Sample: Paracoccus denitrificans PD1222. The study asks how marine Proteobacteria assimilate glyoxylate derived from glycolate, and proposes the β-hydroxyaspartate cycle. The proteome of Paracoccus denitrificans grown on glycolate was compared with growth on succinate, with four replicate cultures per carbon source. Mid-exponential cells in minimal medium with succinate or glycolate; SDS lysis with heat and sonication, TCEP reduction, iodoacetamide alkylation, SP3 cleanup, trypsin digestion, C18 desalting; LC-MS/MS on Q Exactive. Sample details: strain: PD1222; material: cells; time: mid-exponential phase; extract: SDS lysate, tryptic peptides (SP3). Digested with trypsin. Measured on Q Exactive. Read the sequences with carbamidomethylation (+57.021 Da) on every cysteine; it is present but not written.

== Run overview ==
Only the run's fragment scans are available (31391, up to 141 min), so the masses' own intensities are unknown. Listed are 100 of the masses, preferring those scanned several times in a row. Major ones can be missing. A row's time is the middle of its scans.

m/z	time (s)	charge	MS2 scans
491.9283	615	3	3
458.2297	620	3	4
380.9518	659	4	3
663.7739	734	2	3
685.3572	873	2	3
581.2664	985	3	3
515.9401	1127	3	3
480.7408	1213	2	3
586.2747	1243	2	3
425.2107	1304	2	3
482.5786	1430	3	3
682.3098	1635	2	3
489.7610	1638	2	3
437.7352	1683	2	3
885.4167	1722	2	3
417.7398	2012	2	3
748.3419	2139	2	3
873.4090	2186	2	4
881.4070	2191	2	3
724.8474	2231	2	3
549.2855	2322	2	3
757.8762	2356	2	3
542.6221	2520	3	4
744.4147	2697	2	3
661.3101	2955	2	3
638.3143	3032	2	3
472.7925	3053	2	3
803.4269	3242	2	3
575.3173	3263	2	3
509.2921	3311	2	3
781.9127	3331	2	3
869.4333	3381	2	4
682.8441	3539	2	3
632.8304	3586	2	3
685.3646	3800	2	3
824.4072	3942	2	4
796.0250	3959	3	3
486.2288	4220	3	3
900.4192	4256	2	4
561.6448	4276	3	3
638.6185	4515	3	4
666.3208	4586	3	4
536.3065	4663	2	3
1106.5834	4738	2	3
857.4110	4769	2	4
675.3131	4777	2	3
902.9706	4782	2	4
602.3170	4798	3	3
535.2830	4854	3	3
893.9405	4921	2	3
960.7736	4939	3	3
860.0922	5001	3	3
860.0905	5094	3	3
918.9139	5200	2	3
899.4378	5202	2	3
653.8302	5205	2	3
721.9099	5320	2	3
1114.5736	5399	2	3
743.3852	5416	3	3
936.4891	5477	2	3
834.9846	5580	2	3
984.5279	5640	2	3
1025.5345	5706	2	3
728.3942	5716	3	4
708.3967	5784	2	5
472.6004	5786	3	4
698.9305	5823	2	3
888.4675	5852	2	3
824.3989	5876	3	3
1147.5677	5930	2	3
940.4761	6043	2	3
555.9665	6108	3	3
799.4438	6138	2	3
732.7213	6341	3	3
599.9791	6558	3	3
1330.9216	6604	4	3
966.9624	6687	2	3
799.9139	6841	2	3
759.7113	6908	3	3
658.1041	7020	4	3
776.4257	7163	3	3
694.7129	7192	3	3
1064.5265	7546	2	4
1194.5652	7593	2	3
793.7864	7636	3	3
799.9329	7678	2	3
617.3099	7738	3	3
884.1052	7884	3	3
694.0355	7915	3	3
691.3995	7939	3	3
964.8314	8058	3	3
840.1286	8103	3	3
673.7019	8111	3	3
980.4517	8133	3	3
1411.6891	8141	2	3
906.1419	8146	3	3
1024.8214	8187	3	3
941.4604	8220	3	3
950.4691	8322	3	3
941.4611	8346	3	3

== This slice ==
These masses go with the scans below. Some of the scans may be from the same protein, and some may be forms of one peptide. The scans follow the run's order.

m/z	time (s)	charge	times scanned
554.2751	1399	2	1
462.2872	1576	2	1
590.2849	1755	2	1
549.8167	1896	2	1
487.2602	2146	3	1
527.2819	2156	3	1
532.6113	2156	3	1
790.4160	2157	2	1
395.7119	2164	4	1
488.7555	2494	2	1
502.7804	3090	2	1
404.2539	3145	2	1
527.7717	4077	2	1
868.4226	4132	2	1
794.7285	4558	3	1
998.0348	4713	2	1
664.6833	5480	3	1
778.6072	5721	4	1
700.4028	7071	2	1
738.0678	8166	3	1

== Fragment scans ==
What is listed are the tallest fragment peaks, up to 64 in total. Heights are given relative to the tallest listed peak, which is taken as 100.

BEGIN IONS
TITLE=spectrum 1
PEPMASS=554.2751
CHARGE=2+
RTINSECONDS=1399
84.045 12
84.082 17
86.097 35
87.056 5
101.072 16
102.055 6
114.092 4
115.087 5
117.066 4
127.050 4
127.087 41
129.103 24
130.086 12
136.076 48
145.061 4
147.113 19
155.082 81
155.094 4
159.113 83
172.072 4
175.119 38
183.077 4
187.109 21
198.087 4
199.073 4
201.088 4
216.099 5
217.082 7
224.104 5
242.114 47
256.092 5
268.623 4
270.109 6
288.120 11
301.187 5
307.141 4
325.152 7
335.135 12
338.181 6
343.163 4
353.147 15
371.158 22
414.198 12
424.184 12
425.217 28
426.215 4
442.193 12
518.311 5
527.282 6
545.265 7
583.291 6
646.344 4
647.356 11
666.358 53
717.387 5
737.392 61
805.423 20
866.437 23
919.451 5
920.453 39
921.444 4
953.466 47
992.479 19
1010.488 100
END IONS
Ions assigned:
| m/z | ion |
|---|---|
| 84.045 | imm(E-H2O) |
| 86.097 | imm(L/I) |
| 101.072 | imm(Q) |
| 102.055 | imm(E) |
| 117.066 | GS-CO internal |
| 127.050 | GS-H2O internal |
| 127.087 | a_2 |
| 136.076 | imm(Y) |
| 145.061 | GS internal |
| 155.082 | b_2 |
| 175.119 | y_1 |
| 183.077 | EA-H2O internal |
| 198.087 | QS-H2O internal |
| 199.073 | SE-H2O internal |
| 201.088 | EA internal |
| 216.099 | QS internal |
| 217.082 | SE internal |
| 224.104 | b_3-H2O |
| 242.114 | b_3 |
| 270.109 | SEA-H2O internal |
| 288.120 | SEA internal |
| 338.181 | y_2 |
| 343.163 | a_4 |
| 353.147 | b_4-H2O |
| 371.158 | b_4 |
| 414.198 | a_5 |
| 424.184 | b_5-H2O |
| 425.217 | y_3 |
| 442.193 | b_5 |
| 545.265 | parent-H2O(2+) |
| 666.358 | y_5 |
| 737.392 | y_6 |
| 866.437 | y_7 |
| 953.466 | y_8 |
| 992.479 | y_9-H2O |
| 1010.488 | y_9 |
Interpretation: PGSEALQSYR (near certain)
From: TRAP dicarboxylate transporter-DctP subunit (Pden_3219, A1B706)

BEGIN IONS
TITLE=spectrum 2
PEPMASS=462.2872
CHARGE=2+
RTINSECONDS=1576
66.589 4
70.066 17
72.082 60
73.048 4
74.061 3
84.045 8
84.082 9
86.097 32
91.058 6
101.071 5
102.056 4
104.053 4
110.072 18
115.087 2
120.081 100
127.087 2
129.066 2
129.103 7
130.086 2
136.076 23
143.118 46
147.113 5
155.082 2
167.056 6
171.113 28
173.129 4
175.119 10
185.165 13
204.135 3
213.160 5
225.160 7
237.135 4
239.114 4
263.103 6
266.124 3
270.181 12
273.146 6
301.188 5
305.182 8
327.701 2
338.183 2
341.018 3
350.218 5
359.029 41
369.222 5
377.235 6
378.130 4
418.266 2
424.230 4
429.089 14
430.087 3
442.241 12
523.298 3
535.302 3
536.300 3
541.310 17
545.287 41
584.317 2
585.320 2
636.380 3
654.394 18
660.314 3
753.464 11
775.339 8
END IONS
Ions assigned:
| m/z | ion |
|---|---|
| 72.082 | imm(V) |
| 74.061 | imm(T) |
| 84.082 | imm(K-NH3) |
| 86.097 | imm(L/I) |
| 110.072 | imm(H) |
| 129.103 | y_1-H2O |
| 130.086 | y_1-NH3 |
| 143.118 | a_2 |
| 147.113 | y_1 |
| 171.113 | b_2 |
| 185.165 | LV-CO internal |
| 204.135 | y_2 |
| 213.160 | LV internal |
| 237.135 | VH internal |
| 239.114 | HT internal |
| 270.181 | b_3 |
| 305.182 | y_3 |
| 327.701 | y_6(2+) |
| 338.183 | VHT internal |
| 350.218 | IVH internal |
| 377.235 | y_7(2+) |
| 424.230 | y_4-H2O |
| 442.241 | y_4 |
| 523.298 | y_5-H2O |
| 541.310 | y_5 |
| 636.380 | y_6-H2O |
| 654.394 | y_6 |
| 753.464 | y_7 |
Interpretation: GLVIVHTGK (near certain)
From: Corrinoid adenosyltransferase (Pden_2529, A1B522)

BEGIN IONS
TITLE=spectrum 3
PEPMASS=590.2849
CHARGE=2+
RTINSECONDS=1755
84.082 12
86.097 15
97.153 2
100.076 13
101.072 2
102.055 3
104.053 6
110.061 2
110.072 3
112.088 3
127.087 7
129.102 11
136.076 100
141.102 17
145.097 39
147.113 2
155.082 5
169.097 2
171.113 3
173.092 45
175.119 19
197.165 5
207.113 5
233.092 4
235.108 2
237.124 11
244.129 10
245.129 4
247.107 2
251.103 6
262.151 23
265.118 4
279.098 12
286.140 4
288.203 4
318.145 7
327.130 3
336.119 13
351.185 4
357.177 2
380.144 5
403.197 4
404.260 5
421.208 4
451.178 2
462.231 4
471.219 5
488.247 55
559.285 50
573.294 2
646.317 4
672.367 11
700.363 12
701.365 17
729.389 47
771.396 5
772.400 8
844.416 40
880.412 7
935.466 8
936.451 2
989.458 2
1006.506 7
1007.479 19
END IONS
Ions assigned:
| m/z | ion |
|---|---|
| 86.097 | imm(L/I) |
| 102.055 | imm(E) |
| 112.088 | imm(R-NH3) |
| 136.076 | imm(Y) |
| 141.102 | AP-CO internal |
| 145.097 | a_2 |
| 155.082 | b_2-H2O |
| 169.097 | AP internal |
| 171.113 | GL internal |
| 173.092 | b_2 |
| 175.119 | y_1 |
| 237.124 | TY-CO internal |
| 247.107 | TY-H2O internal |
| 251.103 | YD-CO internal |
| 262.151 | y_2 |
| 265.118 | TY internal |
| 279.098 | YD internal |
| 286.140 | DGL internal |
| 318.145 | b_3-H2O |
| 336.119 | YDG internal |
| 357.177 | DGLA internal |
| 380.144 | TYD internal |
| 451.178 | b_4 |
| 471.219 | y_4-NH3 |
| 488.247 | y_4 |
| 559.285 | y_5 |
| 672.367 | y_6 |
| 729.389 | y_7 |
| 844.416 | y_8 |
| 1007.479 | y_9 |
Interpretation: ATYDGLAPESR (near certain)
From: TRAP dicarboxylate transporter-DctP subunit (Pden_3219, A1B706)

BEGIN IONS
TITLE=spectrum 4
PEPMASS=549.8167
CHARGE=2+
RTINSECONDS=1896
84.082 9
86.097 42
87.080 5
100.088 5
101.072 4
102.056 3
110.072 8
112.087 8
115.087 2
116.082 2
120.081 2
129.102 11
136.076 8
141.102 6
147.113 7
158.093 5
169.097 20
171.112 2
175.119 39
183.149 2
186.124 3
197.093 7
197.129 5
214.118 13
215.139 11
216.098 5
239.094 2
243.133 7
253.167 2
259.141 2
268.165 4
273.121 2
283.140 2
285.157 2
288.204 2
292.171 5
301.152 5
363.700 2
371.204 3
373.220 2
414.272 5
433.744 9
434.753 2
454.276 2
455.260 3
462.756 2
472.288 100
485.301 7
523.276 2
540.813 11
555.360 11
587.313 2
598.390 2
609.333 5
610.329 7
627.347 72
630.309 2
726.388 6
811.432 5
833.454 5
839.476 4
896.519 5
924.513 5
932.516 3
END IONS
Ions assigned:
| m/z | ion |
|---|---|
| 86.097 | imm(L/I) |
| 102.056 | a_1 |
| 112.087 | imm(R-NH3) |
| 158.093 | y_1-NH3 |
| 175.119 | y_1 |
| 215.139 | a_2 |
| 243.133 | b_2 |
| 285.157 | y_5-H2O(2+) |
| 288.204 | y_2 |
| 363.700 | y_6-NH3(2+) |
| 454.276 | y_4-H2O |
| 455.260 | y_4-NH3 |
| 462.756 | b_8(2+) |
| 472.288 | y_4 |
| 485.301 | y_8(2+) |
| 540.813 | parent-H2O(2+) |
| 587.313 | y_5 |
| 609.333 | b_5-H2O |
| 610.329 | b_5-NH3 |
| 627.347 | b_5 |
| 726.388 | y_6-NH3 |
| 811.432 | b_7 |
| 839.476 | y_7-NH3 |
| 896.519 | a_8 |
| 924.513 | b_8 |
Interpretation: ELIRDPSIR (near certain)
From: Corrinoid adenosyltransferase (Pden_2529, A1B522)

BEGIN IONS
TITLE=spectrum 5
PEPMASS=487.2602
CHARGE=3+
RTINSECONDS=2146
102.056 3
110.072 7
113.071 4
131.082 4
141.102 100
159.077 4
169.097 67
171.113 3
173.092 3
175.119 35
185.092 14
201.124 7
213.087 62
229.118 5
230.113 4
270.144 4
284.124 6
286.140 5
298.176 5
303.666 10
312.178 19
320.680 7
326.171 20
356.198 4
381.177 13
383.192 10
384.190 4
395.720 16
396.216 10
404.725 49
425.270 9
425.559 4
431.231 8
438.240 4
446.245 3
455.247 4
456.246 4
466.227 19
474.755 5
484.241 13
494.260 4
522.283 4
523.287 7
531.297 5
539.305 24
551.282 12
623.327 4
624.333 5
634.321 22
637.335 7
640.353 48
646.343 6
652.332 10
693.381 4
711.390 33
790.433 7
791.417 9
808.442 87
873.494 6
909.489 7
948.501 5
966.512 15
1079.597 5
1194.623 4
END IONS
Ions assigned:
| m/z | ion |
|---|---|
| 110.072 | imm(H) |
| 131.082 | GT-CO internal |
| 141.102 | a_2 |
| 159.077 | GT internal |
| 169.097 | b_2 |
| 171.113 | LG internal |
| 173.092 | AT internal |
| 175.119 | y_1 |
| 185.092 | PD-CO internal |
| 201.124 | DL-CO internal |
| 213.087 | PD internal |
| 229.118 | DL internal |
| 270.144 | TPA internal |
| 284.124 | APD internal |
| 286.140 | DLG internal |
| 312.178 | y_2 |
| 320.680 | y_5(2+) |
| 326.171 | PDL internal |
| 356.198 | y_6(2+) |
| 381.177 | b_4 |
| 383.192 | PDLG internal |
| 384.190 | PATN internal |
| 395.720 | y_7-H2O(2+) |
| 396.216 | y_7-NH3(2+) |
| 404.725 | y_7(2+) |
| 431.231 | y_12(3+) |
| 446.245 | y_8-H2O(2+) |
| 455.247 | y_8(2+) |
| 474.755 | y_9-H2O(2+) |
| 484.241 | PDLGT internal |
| 494.260 | b_5 |
| 522.283 | y_4-NH3 |
| 523.287 | a_6 |
| 531.297 | y_10-H2O(2+) |
| 539.305 | y_4 |
| 551.282 | b_6 |
| 623.327 | y_5-NH3 |
| 624.333 | a_7 |
| 634.321 | b_7-H2O |
| 637.335 | y_12-H2O(2+) |
| 640.353 | y_5 |
| 646.343 | y_12(2+) |
| 652.332 | b_7 |
| 693.381 | y_6-H2O |
| 711.390 | y_6 |
| 790.433 | y_7-H2O |
| 791.417 | y_7-NH3 |
| 808.442 | y_7 |
| 909.489 | y_8 |
| 948.501 | y_9-H2O |
| 966.512 | y_9 |
| 1079.597 | y_10 |
| 1194.623 | y_11 |
Interpretation: PAPDLGTPATNLHR (very likely)

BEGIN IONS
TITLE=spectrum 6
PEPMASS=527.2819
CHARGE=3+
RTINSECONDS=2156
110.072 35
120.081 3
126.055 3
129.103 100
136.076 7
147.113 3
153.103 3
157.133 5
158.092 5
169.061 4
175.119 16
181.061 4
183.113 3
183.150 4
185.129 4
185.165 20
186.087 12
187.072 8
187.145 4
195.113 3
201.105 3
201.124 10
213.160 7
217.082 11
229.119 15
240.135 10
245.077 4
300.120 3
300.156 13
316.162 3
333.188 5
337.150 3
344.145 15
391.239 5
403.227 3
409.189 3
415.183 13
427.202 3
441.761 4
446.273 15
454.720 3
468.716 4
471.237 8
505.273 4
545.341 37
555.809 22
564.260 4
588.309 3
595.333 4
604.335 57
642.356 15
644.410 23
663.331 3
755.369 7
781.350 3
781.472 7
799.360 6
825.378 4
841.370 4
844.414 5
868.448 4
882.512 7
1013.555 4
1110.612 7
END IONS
Ions assigned:
| m/z | ion |
|---|---|
| 110.072 | imm(H) |
| 158.092 | y_1-NH3 |
| 175.119 | y_1 |
| 185.165 | VL-CO internal |
| 195.113 | PP internal |
| 213.160 | VL internal |
| 217.082 | a_2 |
| 245.077 | b_2 |
| 316.162 | y_3-NH3 |
| 333.188 | y_3 |
| 391.239 | y_7(2+) |
| 403.227 | y_11(3+) |
| 427.202 | PPMT internal |
| 441.761 | y_8(2+) |
| 446.273 | y_4 |
| 468.716 | b_8(2+) |
| 545.341 | y_5 |
| 555.809 | y_10(2+) |
| 564.260 | PPMTH internal |
| 595.333 | y_11-H2O(2+) |
| 604.335 | y_11(2+) |
| 644.410 | y_6 |
| 663.331 | PPMTHV internal |
| 781.350 | b_7-H2O |
| 781.472 | y_7 |
| 799.360 | b_7 |
| 882.512 | y_8 |
| 1013.555 | y_9 |
| 1110.612 | y_10 |
Interpretation: DEKPPMTHVVLTGR (near certain)
From: Corrinoid adenosyltransferase (Pden_2529, A1B522)

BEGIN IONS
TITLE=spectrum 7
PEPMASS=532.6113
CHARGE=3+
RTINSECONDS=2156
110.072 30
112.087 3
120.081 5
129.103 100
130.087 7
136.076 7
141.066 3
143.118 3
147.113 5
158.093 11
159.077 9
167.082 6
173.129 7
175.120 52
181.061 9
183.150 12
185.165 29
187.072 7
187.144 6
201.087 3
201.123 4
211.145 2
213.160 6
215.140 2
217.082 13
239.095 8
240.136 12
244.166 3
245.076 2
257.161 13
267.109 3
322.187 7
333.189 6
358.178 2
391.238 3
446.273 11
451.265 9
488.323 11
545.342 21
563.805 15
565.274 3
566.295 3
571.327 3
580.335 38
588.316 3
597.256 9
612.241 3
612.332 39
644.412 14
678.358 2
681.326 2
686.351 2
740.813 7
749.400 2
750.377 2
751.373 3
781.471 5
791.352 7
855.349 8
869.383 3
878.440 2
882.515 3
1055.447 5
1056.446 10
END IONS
Against scan 6, the neutral mass is about 15.99 Da heavier. The peaks in common include that scan's y_1, y_3, y_4, y_5, y_6, y_7, y_7(2+) and y_8. Shifted by that mass, divided by the ion's charge: that scan's y_10(2+) to 563.805, y_11(2+) to 612.332.
Ions assigned:
| m/z | ion |
|---|---|
| 110.072 | imm(H) |
| 112.087 | imm(R-NH3) |
| 158.093 | y_1-NH3 |
| 175.120 | y_1 |
| 217.082 | a_2 |
| 245.076 | b_2 |
| 333.189 | y_3 |
| 391.238 | y_7(2+) |
| 446.273 | y_4 |
| 545.342 | y_5 |
| 563.805 | y_10(2+) |
| 580.335 | y_11-CH4SO(2+) |
| 612.332 | y_11(2+) |
| 644.412 | y_6 |
| 781.471 | y_7 |
| 882.515 | y_8 |
Interpretation: DEKPPM(ox)THVVLTGR (near certain)
From: Corrinoid adenosyltransferase (Pden_2529, A1B522)
Likely interfering peptide: ISAEHGEGMDDLYR/3 at m/z 531.57, with b_2 201.123, y_3 451.265, y_4 566.295, y_5 681.326, y_7 869.383, y_9 1055.447

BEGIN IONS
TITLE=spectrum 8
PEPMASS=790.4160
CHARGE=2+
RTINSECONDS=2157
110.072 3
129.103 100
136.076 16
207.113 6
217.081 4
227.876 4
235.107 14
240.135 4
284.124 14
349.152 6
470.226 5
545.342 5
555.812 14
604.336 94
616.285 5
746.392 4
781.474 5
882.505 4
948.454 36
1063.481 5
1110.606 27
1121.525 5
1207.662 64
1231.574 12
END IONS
The same neutral mass as scan 6, at another charge and at about the same time. Recurring here: that scan's y_5, y_7, y_8, y_10, y_10(2+) and y_11(2+).
Ions assigned:
| m/z | ion |
|---|---|
| 110.072 | imm(H) |
| 217.081 | a_2 |
| 470.226 | b_4 |
| 545.342 | y_5 |
| 555.812 | y_10(2+) |
| 604.336 | y_11(2+) |
| 781.474 | y_7 |
| 882.505 | y_8 |
| 1110.606 | y_10 |
| 1207.662 | y_11 |
Interpretation: DEKPPMTHVVLTGR (very likely)
From: Corrinoid adenosyltransferase (Pden_2529, A1B522)

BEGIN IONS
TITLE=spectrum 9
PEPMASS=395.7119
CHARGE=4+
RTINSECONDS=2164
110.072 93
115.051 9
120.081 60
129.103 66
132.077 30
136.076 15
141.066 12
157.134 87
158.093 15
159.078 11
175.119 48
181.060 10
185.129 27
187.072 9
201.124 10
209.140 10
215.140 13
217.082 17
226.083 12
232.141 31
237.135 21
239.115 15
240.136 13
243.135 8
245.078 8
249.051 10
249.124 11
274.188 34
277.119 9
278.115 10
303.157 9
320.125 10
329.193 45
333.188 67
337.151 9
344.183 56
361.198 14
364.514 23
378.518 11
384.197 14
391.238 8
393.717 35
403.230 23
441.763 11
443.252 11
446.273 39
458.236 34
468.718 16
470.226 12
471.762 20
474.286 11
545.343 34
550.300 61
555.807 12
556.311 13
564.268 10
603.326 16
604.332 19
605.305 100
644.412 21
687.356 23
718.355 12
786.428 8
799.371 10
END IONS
Same neutral mass as scan 8, at another charge and at about the same time. Shared peaks include scan 8's b_4, y_5, y_10(2+) and y_11(2+).
Ions assigned:
| m/z | ion |
|---|---|
| 110.072 | imm(H) |
| 158.093 | y_1-NH3 |
| 175.119 | y_1 |
| 217.082 | a_2 |
| 232.141 | y_2 |
| 245.078 | b_2 |
| 333.188 | y_3 |
| 391.238 | y_7(2+) |
| 403.230 | y_11(3+) |
| 441.763 | y_8(2+) |
| 446.273 | y_4 |
| 468.718 | b_8(2+) |
| 470.226 | b_4 |
| 545.343 | y_5 |
| 555.807 | y_10(2+) |
| 556.311 | y_10(2+) M+1 |
| 604.332 | y_11(2+) |
| 644.412 | y_6 |
| 799.371 | b_7 |
Interpretation: DEKPPMTHVVLTGR (near certain)
From: Corrinoid adenosyltransferase (Pden_2529, A1B522)

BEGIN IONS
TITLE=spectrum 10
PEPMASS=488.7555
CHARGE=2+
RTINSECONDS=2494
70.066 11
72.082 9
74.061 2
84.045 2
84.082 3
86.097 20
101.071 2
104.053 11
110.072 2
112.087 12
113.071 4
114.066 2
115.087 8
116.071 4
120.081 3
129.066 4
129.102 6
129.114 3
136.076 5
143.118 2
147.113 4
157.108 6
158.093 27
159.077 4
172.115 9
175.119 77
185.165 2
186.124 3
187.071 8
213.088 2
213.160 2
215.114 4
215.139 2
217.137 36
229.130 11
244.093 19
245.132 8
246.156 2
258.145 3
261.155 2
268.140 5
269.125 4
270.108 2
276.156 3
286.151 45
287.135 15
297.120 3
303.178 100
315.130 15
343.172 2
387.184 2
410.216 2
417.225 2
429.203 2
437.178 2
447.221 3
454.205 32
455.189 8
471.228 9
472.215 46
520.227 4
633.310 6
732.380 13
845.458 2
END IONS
Ions assigned:
| m/z | ion |
|---|---|
| 72.082 | imm(V) |
| 84.045 | imm(E-H2O) |
| 84.082 | imm(K-NH3) |
| 86.097 | imm(L/I) |
| 104.053 | imm(M) |
| 129.102 | y_1-H2O |
| 147.113 | y_1 |
| 217.137 | a_2 |
| 245.132 | b_2 |
| 258.145 | y_2-H2O |
| 276.156 | y_2 |
| 387.184 | y_3-H2O |
| 520.227 | y_4 |
| 633.310 | y_5 |
| 732.380 | y_6 |
| 845.458 | y_7 |
Interpretation: MIVLDEEK (near certain)
From: Uncharacterized protein (Pden_5134, A1BCF0)

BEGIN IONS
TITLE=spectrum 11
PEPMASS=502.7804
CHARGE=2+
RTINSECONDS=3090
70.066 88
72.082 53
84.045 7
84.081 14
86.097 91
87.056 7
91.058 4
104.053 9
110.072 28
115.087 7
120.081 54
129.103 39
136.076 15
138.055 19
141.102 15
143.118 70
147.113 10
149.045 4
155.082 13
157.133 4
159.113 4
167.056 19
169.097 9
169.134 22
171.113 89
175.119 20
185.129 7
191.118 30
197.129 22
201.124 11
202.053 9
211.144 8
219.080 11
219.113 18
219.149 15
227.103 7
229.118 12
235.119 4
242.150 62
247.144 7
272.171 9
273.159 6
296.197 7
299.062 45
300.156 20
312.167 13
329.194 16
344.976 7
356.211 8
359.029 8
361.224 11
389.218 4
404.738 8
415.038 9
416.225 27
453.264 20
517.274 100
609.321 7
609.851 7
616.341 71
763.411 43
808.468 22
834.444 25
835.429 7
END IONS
Ions assigned:
| m/z | ion |
|---|---|
| 70.066 | imm(P) |
| 72.082 | imm(V) |
| 86.097 | imm(L/I) |
| 120.081 | imm(F) |
| 143.118 | a_2 |
| 155.082 | PG internal |
| 157.133 | LA-CO internal |
| 171.113 | b_2 |
| 175.119 | y_1 |
| 185.129 | LA internal |
| 191.118 | AF-CO internal |
| 201.124 | VT internal |
| 219.113 | AF internal |
| 219.149 | FV-CO internal |
| 242.150 | b_3 |
| 247.144 | FV internal |
| 312.167 | y_3-NH3 |
| 329.194 | y_3 |
| 361.224 | a_4 |
| 389.218 | b_4 |
| 416.225 | y_4 |
| 517.274 | y_5 |
| 616.341 | y_6 |
| 763.411 | y_7 |
| 834.444 | y_8 |
Interpretation: GLAFVTSPGR (near certain)
From: Uncharacterized protein (Pden_5134, A1BCF0)

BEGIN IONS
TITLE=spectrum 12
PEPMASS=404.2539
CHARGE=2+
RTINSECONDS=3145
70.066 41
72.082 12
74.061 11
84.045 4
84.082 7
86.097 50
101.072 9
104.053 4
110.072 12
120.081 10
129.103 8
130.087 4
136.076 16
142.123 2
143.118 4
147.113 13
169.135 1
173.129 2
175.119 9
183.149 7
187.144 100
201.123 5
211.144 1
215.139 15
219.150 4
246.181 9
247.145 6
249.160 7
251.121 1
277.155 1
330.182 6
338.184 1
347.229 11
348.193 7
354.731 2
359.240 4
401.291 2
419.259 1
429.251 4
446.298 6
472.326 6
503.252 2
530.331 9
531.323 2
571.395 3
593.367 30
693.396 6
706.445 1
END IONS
Ions assigned:
| m/z | ion |
|---|---|
| 72.082 | imm(V) |
| 74.061 | a_1 |
| 84.082 | imm(K-NH3) |
| 86.097 | imm(L/I) |
| 120.081 | imm(F) |
| 129.103 | y_1-H2O |
| 130.087 | y_1-NH3 |
| 147.113 | y_1 |
| 173.129 | VT-CO internal |
| 187.144 | a_2 |
| 201.123 | VT internal |
| 215.139 | b_2 |
| 219.150 | FV-CO internal |
| 246.181 | y_2 |
| 247.145 | FV internal |
| 330.182 | FVT-H2O internal |
| 347.229 | y_3 |
| 348.193 | FVT internal |
| 446.298 | y_4 |
| 593.367 | y_5 |
| 706.445 | y_6 |
Interpretation: TLFVTVK (near certain)
From: Uncharacterized protein (Pden_5134, A1BCF0)
Likely interfering peptide: PLYEHVLIAR/3 at m/z 404.24, with y_1 175.119, b_2 211.144, y_3 359.240, y_4 472.326, b_4 503.252, y_5 571.395

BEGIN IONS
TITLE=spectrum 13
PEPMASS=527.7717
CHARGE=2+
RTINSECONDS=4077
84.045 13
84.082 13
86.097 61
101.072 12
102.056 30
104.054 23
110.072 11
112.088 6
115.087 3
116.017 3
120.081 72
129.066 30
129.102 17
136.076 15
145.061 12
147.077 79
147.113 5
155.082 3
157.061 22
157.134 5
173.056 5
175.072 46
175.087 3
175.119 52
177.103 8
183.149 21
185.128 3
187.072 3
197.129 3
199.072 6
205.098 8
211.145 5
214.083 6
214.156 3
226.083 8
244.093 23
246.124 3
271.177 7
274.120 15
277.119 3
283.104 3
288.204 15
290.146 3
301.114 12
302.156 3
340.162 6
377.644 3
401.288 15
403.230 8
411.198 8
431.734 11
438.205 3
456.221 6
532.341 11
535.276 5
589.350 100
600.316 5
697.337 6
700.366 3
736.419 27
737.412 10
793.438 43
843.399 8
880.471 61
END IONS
Ions assigned:
| m/z | ion |
|---|---|
| 86.097 | imm(L/I) |
| 104.054 | imm(M) |
| 112.088 | imm(R-NH3) |
| 120.081 | imm(F) |
| 145.061 | SG internal |
| 147.077 | a_2 |
| 157.061 | b_2-H2O |
| 175.072 | b_2 |
| 175.119 | y_1 |
| 177.103 | GF-CO internal |
| 205.098 | GF internal |
| 244.093 | b_3-H2O |
| 271.177 | y_2-NH3 |
| 288.204 | y_2 |
| 301.114 | b_4-H2O |
| 302.156 | GMI internal |
| 401.288 | y_3 |
| 431.734 | y_8-H2O(2+) |
| 589.350 | y_5 |
| 736.419 | y_6 |
| 793.438 | y_7 |
| 880.471 | y_8 |
Interpretation: SSSGFGMILR (near certain)
From: Corrinoid adenosyltransferase (Pden_2529, A1B522)

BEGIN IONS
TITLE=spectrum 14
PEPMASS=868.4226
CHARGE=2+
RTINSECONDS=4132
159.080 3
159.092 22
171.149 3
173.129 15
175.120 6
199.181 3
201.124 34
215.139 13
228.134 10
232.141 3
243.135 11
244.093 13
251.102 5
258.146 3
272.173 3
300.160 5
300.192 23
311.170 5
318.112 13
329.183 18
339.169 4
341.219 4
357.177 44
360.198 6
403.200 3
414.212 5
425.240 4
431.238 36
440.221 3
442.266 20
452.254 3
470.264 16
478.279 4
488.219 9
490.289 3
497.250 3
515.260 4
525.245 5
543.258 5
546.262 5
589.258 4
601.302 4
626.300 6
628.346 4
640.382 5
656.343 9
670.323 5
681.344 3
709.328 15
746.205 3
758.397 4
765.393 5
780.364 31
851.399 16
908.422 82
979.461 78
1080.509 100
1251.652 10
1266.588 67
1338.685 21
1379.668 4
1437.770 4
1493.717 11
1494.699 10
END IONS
Ions assigned:
| m/z | ion |
|---|---|
| 159.092 | imm(W) |
| 175.120 | y_1 |
| 215.139 | a_2 |
| 228.134 | GGL internal |
| 232.141 | y_2 |
| 243.135 | b_2 |
| 244.093 | EGG internal |
| 300.160 | b_3 |
| 329.183 | a_4 |
| 339.169 | b_4-H2O |
| 357.177 | b_4 |
| 360.198 | y_4 |
| 414.212 | y_5-NH3 |
| 431.238 | y_5 |
| 442.266 | a_5 |
| 452.254 | b_5-H2O |
| 470.264 | b_5 |
| 546.262 | y_6 |
| 628.346 | a_6 |
| 656.343 | b_6 |
| 709.328 | y_7 |
| 780.364 | y_8 |
| 851.399 | y_9 |
| 908.422 | y_10 |
| 979.461 | y_11 |
| 1080.509 | y_12 |
| 1266.588 | y_13 |
| 1379.668 | y_14 |
| 1493.717 | y_16 |
Interpretation: IEGGLWTAGAAYDAGAGR (near certain)
From: Uncharacterized protein (Pden_5134, A1BCF0)
Likely interfering peptide: TVVVSGSGNVAIYTIEK/2 at m/z 868.97, with b_2 201.124, b_3 300.192, y_4 490.289, y_12 1251.652, y_13 1338.685, y_14 1437.770

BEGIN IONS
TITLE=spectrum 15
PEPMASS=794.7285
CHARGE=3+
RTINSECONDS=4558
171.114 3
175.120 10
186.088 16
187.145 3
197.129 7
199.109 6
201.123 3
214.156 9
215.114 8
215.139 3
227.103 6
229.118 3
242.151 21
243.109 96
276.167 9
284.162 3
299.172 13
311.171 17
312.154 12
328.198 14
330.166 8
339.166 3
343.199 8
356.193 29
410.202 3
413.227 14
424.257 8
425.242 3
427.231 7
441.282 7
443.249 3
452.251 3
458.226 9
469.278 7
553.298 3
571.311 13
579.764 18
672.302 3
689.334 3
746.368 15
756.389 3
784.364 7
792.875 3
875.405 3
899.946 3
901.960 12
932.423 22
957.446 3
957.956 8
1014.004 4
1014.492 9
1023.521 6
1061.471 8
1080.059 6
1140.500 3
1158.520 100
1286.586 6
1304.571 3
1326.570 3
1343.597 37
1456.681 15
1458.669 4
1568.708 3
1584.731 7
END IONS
Ions assigned:
| m/z | ion |
|---|---|
| 171.114 | LG internal |
| 175.120 | y_1 |
| 186.088 | GQ internal |
| 187.145 | TI-CO internal |
| 197.129 | TI-H2O internal |
| 199.109 | PE-CO internal |
| 201.123 | LD-CO internal |
| 214.156 | QI-CO internal |
| 215.114 | a_3 |
| 215.139 | TI internal |
| 227.103 | PE internal |
| 229.118 | LD internal |
| 242.151 | QI internal |
| 243.109 | b_3 |
| 276.167 | y_2 |
| 299.172 | GQI internal |
| 312.154 | LDT-H2O internal |
| 328.198 | a_4 |
| 330.166 | LDT internal |
| 339.166 | b_4-NH3 |
| 343.199 | TIQ internal |
| 356.193 | b_4 |
| 413.227 | y_3 |
| 427.231 | QLGQ internal |
| 441.282 | a_5 |
| 443.249 | ILDT internal |
| 452.251 | b_5-NH3 |
| 458.226 | DTIQ internal |
| 469.278 | b_5 |
| 579.764 | y_10(2+) |
| 672.302 | y_12(2+) |
| 689.334 | y_5 |
| 746.368 | y_6 |
| 784.364 | y_14-NH3(2+) |
| 792.875 | y_14(2+) |
| 875.405 | y_7 |
| 899.946 | y_16(2+) |
| 932.423 | y_8 |
| 957.446 | y_17(2+) |
| 1014.004 | y_18(2+) |
| 1061.471 | y_9 |
| 1140.500 | y_10-H2O |
| 1158.520 | y_10 |
| 1286.586 | y_11 |
| 1326.570 | y_12-NH3 |
| 1343.597 | y_12 |
| 1456.681 | y_13 |
| 1584.731 | y_14 |
Interpretation: GGQILDTIQLGQPEGEGFEHTR (near certain)
From: Uncharacterized protein (Pden_5134, A1BCF0)

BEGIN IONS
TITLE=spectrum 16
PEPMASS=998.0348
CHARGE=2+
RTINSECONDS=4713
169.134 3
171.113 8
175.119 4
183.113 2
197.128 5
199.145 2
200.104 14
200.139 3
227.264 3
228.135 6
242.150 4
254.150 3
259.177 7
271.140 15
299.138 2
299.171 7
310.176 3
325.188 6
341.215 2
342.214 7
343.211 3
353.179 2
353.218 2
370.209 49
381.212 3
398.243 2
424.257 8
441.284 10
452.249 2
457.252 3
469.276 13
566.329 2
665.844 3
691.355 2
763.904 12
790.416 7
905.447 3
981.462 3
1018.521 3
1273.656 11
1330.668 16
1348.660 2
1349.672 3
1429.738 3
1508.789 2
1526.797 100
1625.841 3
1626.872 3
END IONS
Ions assigned:
| m/z | ion |
|---|---|
| 169.134 | VP-CO internal |
| 171.113 | b_2 |
| 175.119 | y_1 |
| 197.128 | VP internal |
| 200.104 | AQ internal |
| 200.139 | QV-CO internal |
| 228.135 | QV internal |
| 242.150 | b_3 |
| 254.150 | PVG internal |
| 271.140 | AAQ internal |
| 299.171 | AQV internal |
| 325.188 | QVP internal |
| 342.214 | a_4 |
| 343.211 | y_3 |
| 353.179 | b_4-NH3 |
| 353.218 | VPVG internal |
| 370.209 | b_4 |
| 424.257 | QVPV internal |
| 441.284 | a_5 |
| 452.249 | b_5-NH3 |
| 457.252 | y_4 |
| 469.276 | b_5 |
| 566.329 | b_6 |
| 665.844 | y_13(2+) |
| 691.355 | y_6 |
| 763.904 | y_15(2+) |
| 790.416 | y_7 |
| 905.447 | y_8 |
| 1018.521 | y_9 |
| 1273.656 | y_12 |
| 1330.668 | y_13 |
| 1429.738 | y_14 |
| 1508.789 | y_15-H2O |
| 1526.797 | y_15 |
| 1625.841 | y_16 |
Interpretation: VAAQVPVGPGTLDVAYNPAR (near certain)
From: Uncharacterized protein (Pden_5134, A1BCF0)

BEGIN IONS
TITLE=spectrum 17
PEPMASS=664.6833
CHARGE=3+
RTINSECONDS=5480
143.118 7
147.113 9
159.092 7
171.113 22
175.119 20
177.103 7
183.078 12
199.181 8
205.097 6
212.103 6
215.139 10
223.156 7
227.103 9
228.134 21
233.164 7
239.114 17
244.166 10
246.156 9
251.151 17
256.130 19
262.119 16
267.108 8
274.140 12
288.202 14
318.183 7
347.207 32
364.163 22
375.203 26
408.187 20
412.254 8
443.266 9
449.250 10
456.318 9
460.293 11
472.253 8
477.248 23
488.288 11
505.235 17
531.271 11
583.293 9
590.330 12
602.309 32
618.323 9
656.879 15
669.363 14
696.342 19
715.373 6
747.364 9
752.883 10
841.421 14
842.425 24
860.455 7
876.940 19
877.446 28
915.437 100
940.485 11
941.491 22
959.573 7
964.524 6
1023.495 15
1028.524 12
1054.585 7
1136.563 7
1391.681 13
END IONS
Ions assigned:
| m/z | ion |
|---|---|
| 143.118 | a_2 |
| 171.113 | b_2 |
| 175.119 | y_1 |
| 228.134 | b_3 |
| 262.119 | GGF internal |
| 318.183 | GFL internal |
| 347.207 | a_4 |
| 364.163 | PEH internal |
| 375.203 | b_4 |
| 449.250 | HLPT internal |
| 460.293 | a_5 |
| 477.248 | LPEH internal |
| 488.288 | b_5 |
| 531.271 | y_5 |
| 583.293 | y_11(2+) |
| 602.309 | y_6 |
| 696.342 | y_13(2+) |
| 752.883 | y_14(2+) |
| 915.437 | y_9 |
| 964.524 | b_9 |
| 1028.524 | y_10 |
| 1391.681 | y_13 |
Interpretation: LGGFLLPEHLPTDAPAGMR (near certain)
From: L-aspartate dehydrogenase (nadX, A1B0V8)

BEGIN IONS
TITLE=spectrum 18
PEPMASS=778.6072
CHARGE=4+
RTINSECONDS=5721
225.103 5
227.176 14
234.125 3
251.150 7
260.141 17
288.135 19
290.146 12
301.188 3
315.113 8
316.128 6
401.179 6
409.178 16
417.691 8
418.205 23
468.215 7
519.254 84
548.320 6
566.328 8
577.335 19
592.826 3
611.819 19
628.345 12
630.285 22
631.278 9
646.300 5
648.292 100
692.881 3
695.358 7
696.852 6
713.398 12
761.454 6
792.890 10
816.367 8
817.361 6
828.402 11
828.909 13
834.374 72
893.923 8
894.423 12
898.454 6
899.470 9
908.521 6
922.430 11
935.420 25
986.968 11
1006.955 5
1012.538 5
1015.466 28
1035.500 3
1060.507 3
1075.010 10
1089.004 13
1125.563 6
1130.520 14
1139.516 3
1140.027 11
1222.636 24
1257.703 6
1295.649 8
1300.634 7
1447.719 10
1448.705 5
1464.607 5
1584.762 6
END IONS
Ions assigned:
| m/z | ion |
|---|---|
| 227.176 | b_2 |
| 260.141 | TW-CO internal |
| 288.135 | TW internal |
| 290.146 | y_2 |
| 316.128 | WE internal |
| 401.179 | y_3-NH3 |
| 409.178 | y_6-NH3(2+) |
| 417.691 | y_6(2+) |
| 418.205 | y_3 |
| 468.215 | y_7(2+) |
| 519.254 | y_4 |
| 548.320 | b_5-H2O |
| 566.328 | b_5 |
| 630.285 | y_5-H2O |
| 648.292 | y_5 |
| 713.398 | b_6 |
| 792.890 | b_13(2+) |
| 816.367 | y_6-H2O |
| 828.402 | b_14(2+) |
| 828.909 | b_14(2+) M+1 |
| 834.374 | y_6 |
| 893.923 | b_15(2+) |
| 894.423 | b_15(2+) M+1 |
| 899.470 | b_8 |
| 922.430 | b_16(2+) |
| 935.420 | y_7 |
| 986.968 | b_17(2+) |
| 1006.955 | b_18-NH3(2+) |
| 1012.538 | b_9 |
| 1015.466 | b_18(2+) |
| 1089.004 | b_19(2+) |
| 1130.520 | b_20-H2O(2+) |
| 1139.516 | y_9 |
| 1300.634 | b_11 |
| 1447.719 | b_12 |
| 1584.762 | b_13 |
Interpretation: LLTTHFGELCQFHAMGEGFTWETQDR (near certain)
From: Corrinoid adenosyltransferase (Pden_2529, A1B522)

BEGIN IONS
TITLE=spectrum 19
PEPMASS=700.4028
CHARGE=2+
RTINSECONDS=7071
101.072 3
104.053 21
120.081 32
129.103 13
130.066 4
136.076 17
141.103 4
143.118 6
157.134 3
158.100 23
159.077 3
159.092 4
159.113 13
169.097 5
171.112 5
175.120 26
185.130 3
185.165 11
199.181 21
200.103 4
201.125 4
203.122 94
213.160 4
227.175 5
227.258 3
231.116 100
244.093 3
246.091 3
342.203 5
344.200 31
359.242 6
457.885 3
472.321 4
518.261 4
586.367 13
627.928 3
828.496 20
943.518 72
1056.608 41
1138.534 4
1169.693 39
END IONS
Ions assigned:
| m/z | ion |
|---|---|
| 104.053 | imm(M) |
| 157.134 | IA-CO internal |
| 175.120 | y_1 |
| 185.130 | IA internal |
| 185.165 | VL-CO internal |
| 199.181 | LL-CO internal |
| 203.122 | a_2 |
| 213.160 | VL internal |
| 227.175 | LL internal |
| 231.116 | b_2 |
| 342.203 | LLD internal |
| 344.200 | b_3 |
| 359.242 | y_3 |
| 472.321 | y_4 |
| 586.367 | y_5 |
| 828.496 | y_7 |
| 943.518 | y_8 |
| 1056.608 | y_9 |
| 1169.693 | y_10 |
Interpretation: MVLLDEINIALR (near certain)
From: Corrinoid adenosyltransferase (Pden_2529, A1B522)

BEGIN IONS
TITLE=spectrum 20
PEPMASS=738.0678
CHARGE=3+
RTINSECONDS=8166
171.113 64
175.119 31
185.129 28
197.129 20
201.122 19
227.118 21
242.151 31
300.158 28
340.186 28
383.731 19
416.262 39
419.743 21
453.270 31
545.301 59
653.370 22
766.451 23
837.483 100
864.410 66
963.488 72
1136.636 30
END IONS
Ions assigned:
| m/z | ion |
|---|---|
| 185.129 | IA internal |
| 300.158 | LAD internal |
| 383.731 | b_7(2+) |
| 453.270 | PELI internal |
| 653.370 | b_6 |
| 766.451 | b_7 |
| 837.483 | b_8 |
| 864.410 | y_7 |
| 963.488 | y_8 |
| 1136.636 | b_11 |
Interpretation: NAKPELIALADLVTEMEQVK (very likely)
From: Corrinoid adenosyltransferase (Pden_2529, A1B522)

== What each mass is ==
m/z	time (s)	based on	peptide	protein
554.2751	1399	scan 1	PGSEALQSYR	TRAP dicarboxylate transporter-DctP subunit (A1B706)
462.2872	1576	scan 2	GLVIVHTGK	Corrinoid adenosyltransferase (A1B522)
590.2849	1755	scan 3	ATYDGLAPESR	TRAP dicarboxylate transporter-DctP subunit (A1B706)
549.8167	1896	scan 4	ELIRDPSIR	Corrinoid adenosyltransferase (A1B522)
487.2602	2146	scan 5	PAPDLGTPATNLHR	-
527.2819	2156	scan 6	DEKPPMTHVVLTGR	Corrinoid adenosyltransferase (A1B522)
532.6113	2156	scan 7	DEKPPM(ox)THVVLTGR	Corrinoid adenosyltransferase (A1B522)
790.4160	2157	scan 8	DEKPPMTHVVLTGR	Corrinoid adenosyltransferase (A1B522)
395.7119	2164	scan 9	DEKPPMTHVVLTGR	Corrinoid adenosyltransferase (A1B522)
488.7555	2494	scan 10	MIVLDEEK	Uncharacterized protein (A1BCF0)
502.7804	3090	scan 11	GLAFVTSPGR	Uncharacterized protein (A1BCF0)
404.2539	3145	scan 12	TLFVTVK	Uncharacterized protein (A1BCF0)
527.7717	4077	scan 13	SSSGFGMILR	Corrinoid adenosyltransferase (A1B522)
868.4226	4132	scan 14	IEGGLWTAGAAYDAGAGR	Uncharacterized protein (A1BCF0)
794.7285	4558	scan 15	GGQILDTIQLGQPEGEGFEHTR	Uncharacterized protein (A1BCF0)
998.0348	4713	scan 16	VAAQVPVGPGTLDVAYNPAR	Uncharacterized protein (A1BCF0)
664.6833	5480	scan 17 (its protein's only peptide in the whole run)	LGGFLLPEHLPTDAPAGMR	nadX (rests on one peptide)
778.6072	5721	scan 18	LLTTHFGELCQFHAMGEGFTWETQDR	Corrinoid adenosyltransferase (A1B522)
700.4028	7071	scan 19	MVLLDEINIALR	Corrinoid adenosyltransferase (A1B522)
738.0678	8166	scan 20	NAKPELIALADLVTEMEQVK	Corrinoid adenosyltransferase (A1B522)

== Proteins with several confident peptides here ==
- Scans 1 and 3: 2 peptides of TRAP dicarboxylate transporter-DctP subunit (Pden_3219, A1B706). These scans cover residues 241-251 and 319-328 of its 333 residues.
- Scans 2, 4, 6, 7, 8, 9, 13, 18, 19 and 20: 7 peptides of Corrinoid adenosyltransferase (Pden_2529, A1B522). These scans cover residues 32-40, 45-54, 79-104, 120-140 and 155-188 of its 203 residues.
- Scans 10, 11, 12, 14, 15 and 16: 6 peptides of Uncharacterized protein (Pden_5134, A1BCF0). These scans cover residues 132-171, 189-206, 280-299 and 347-353 of its 384 residues.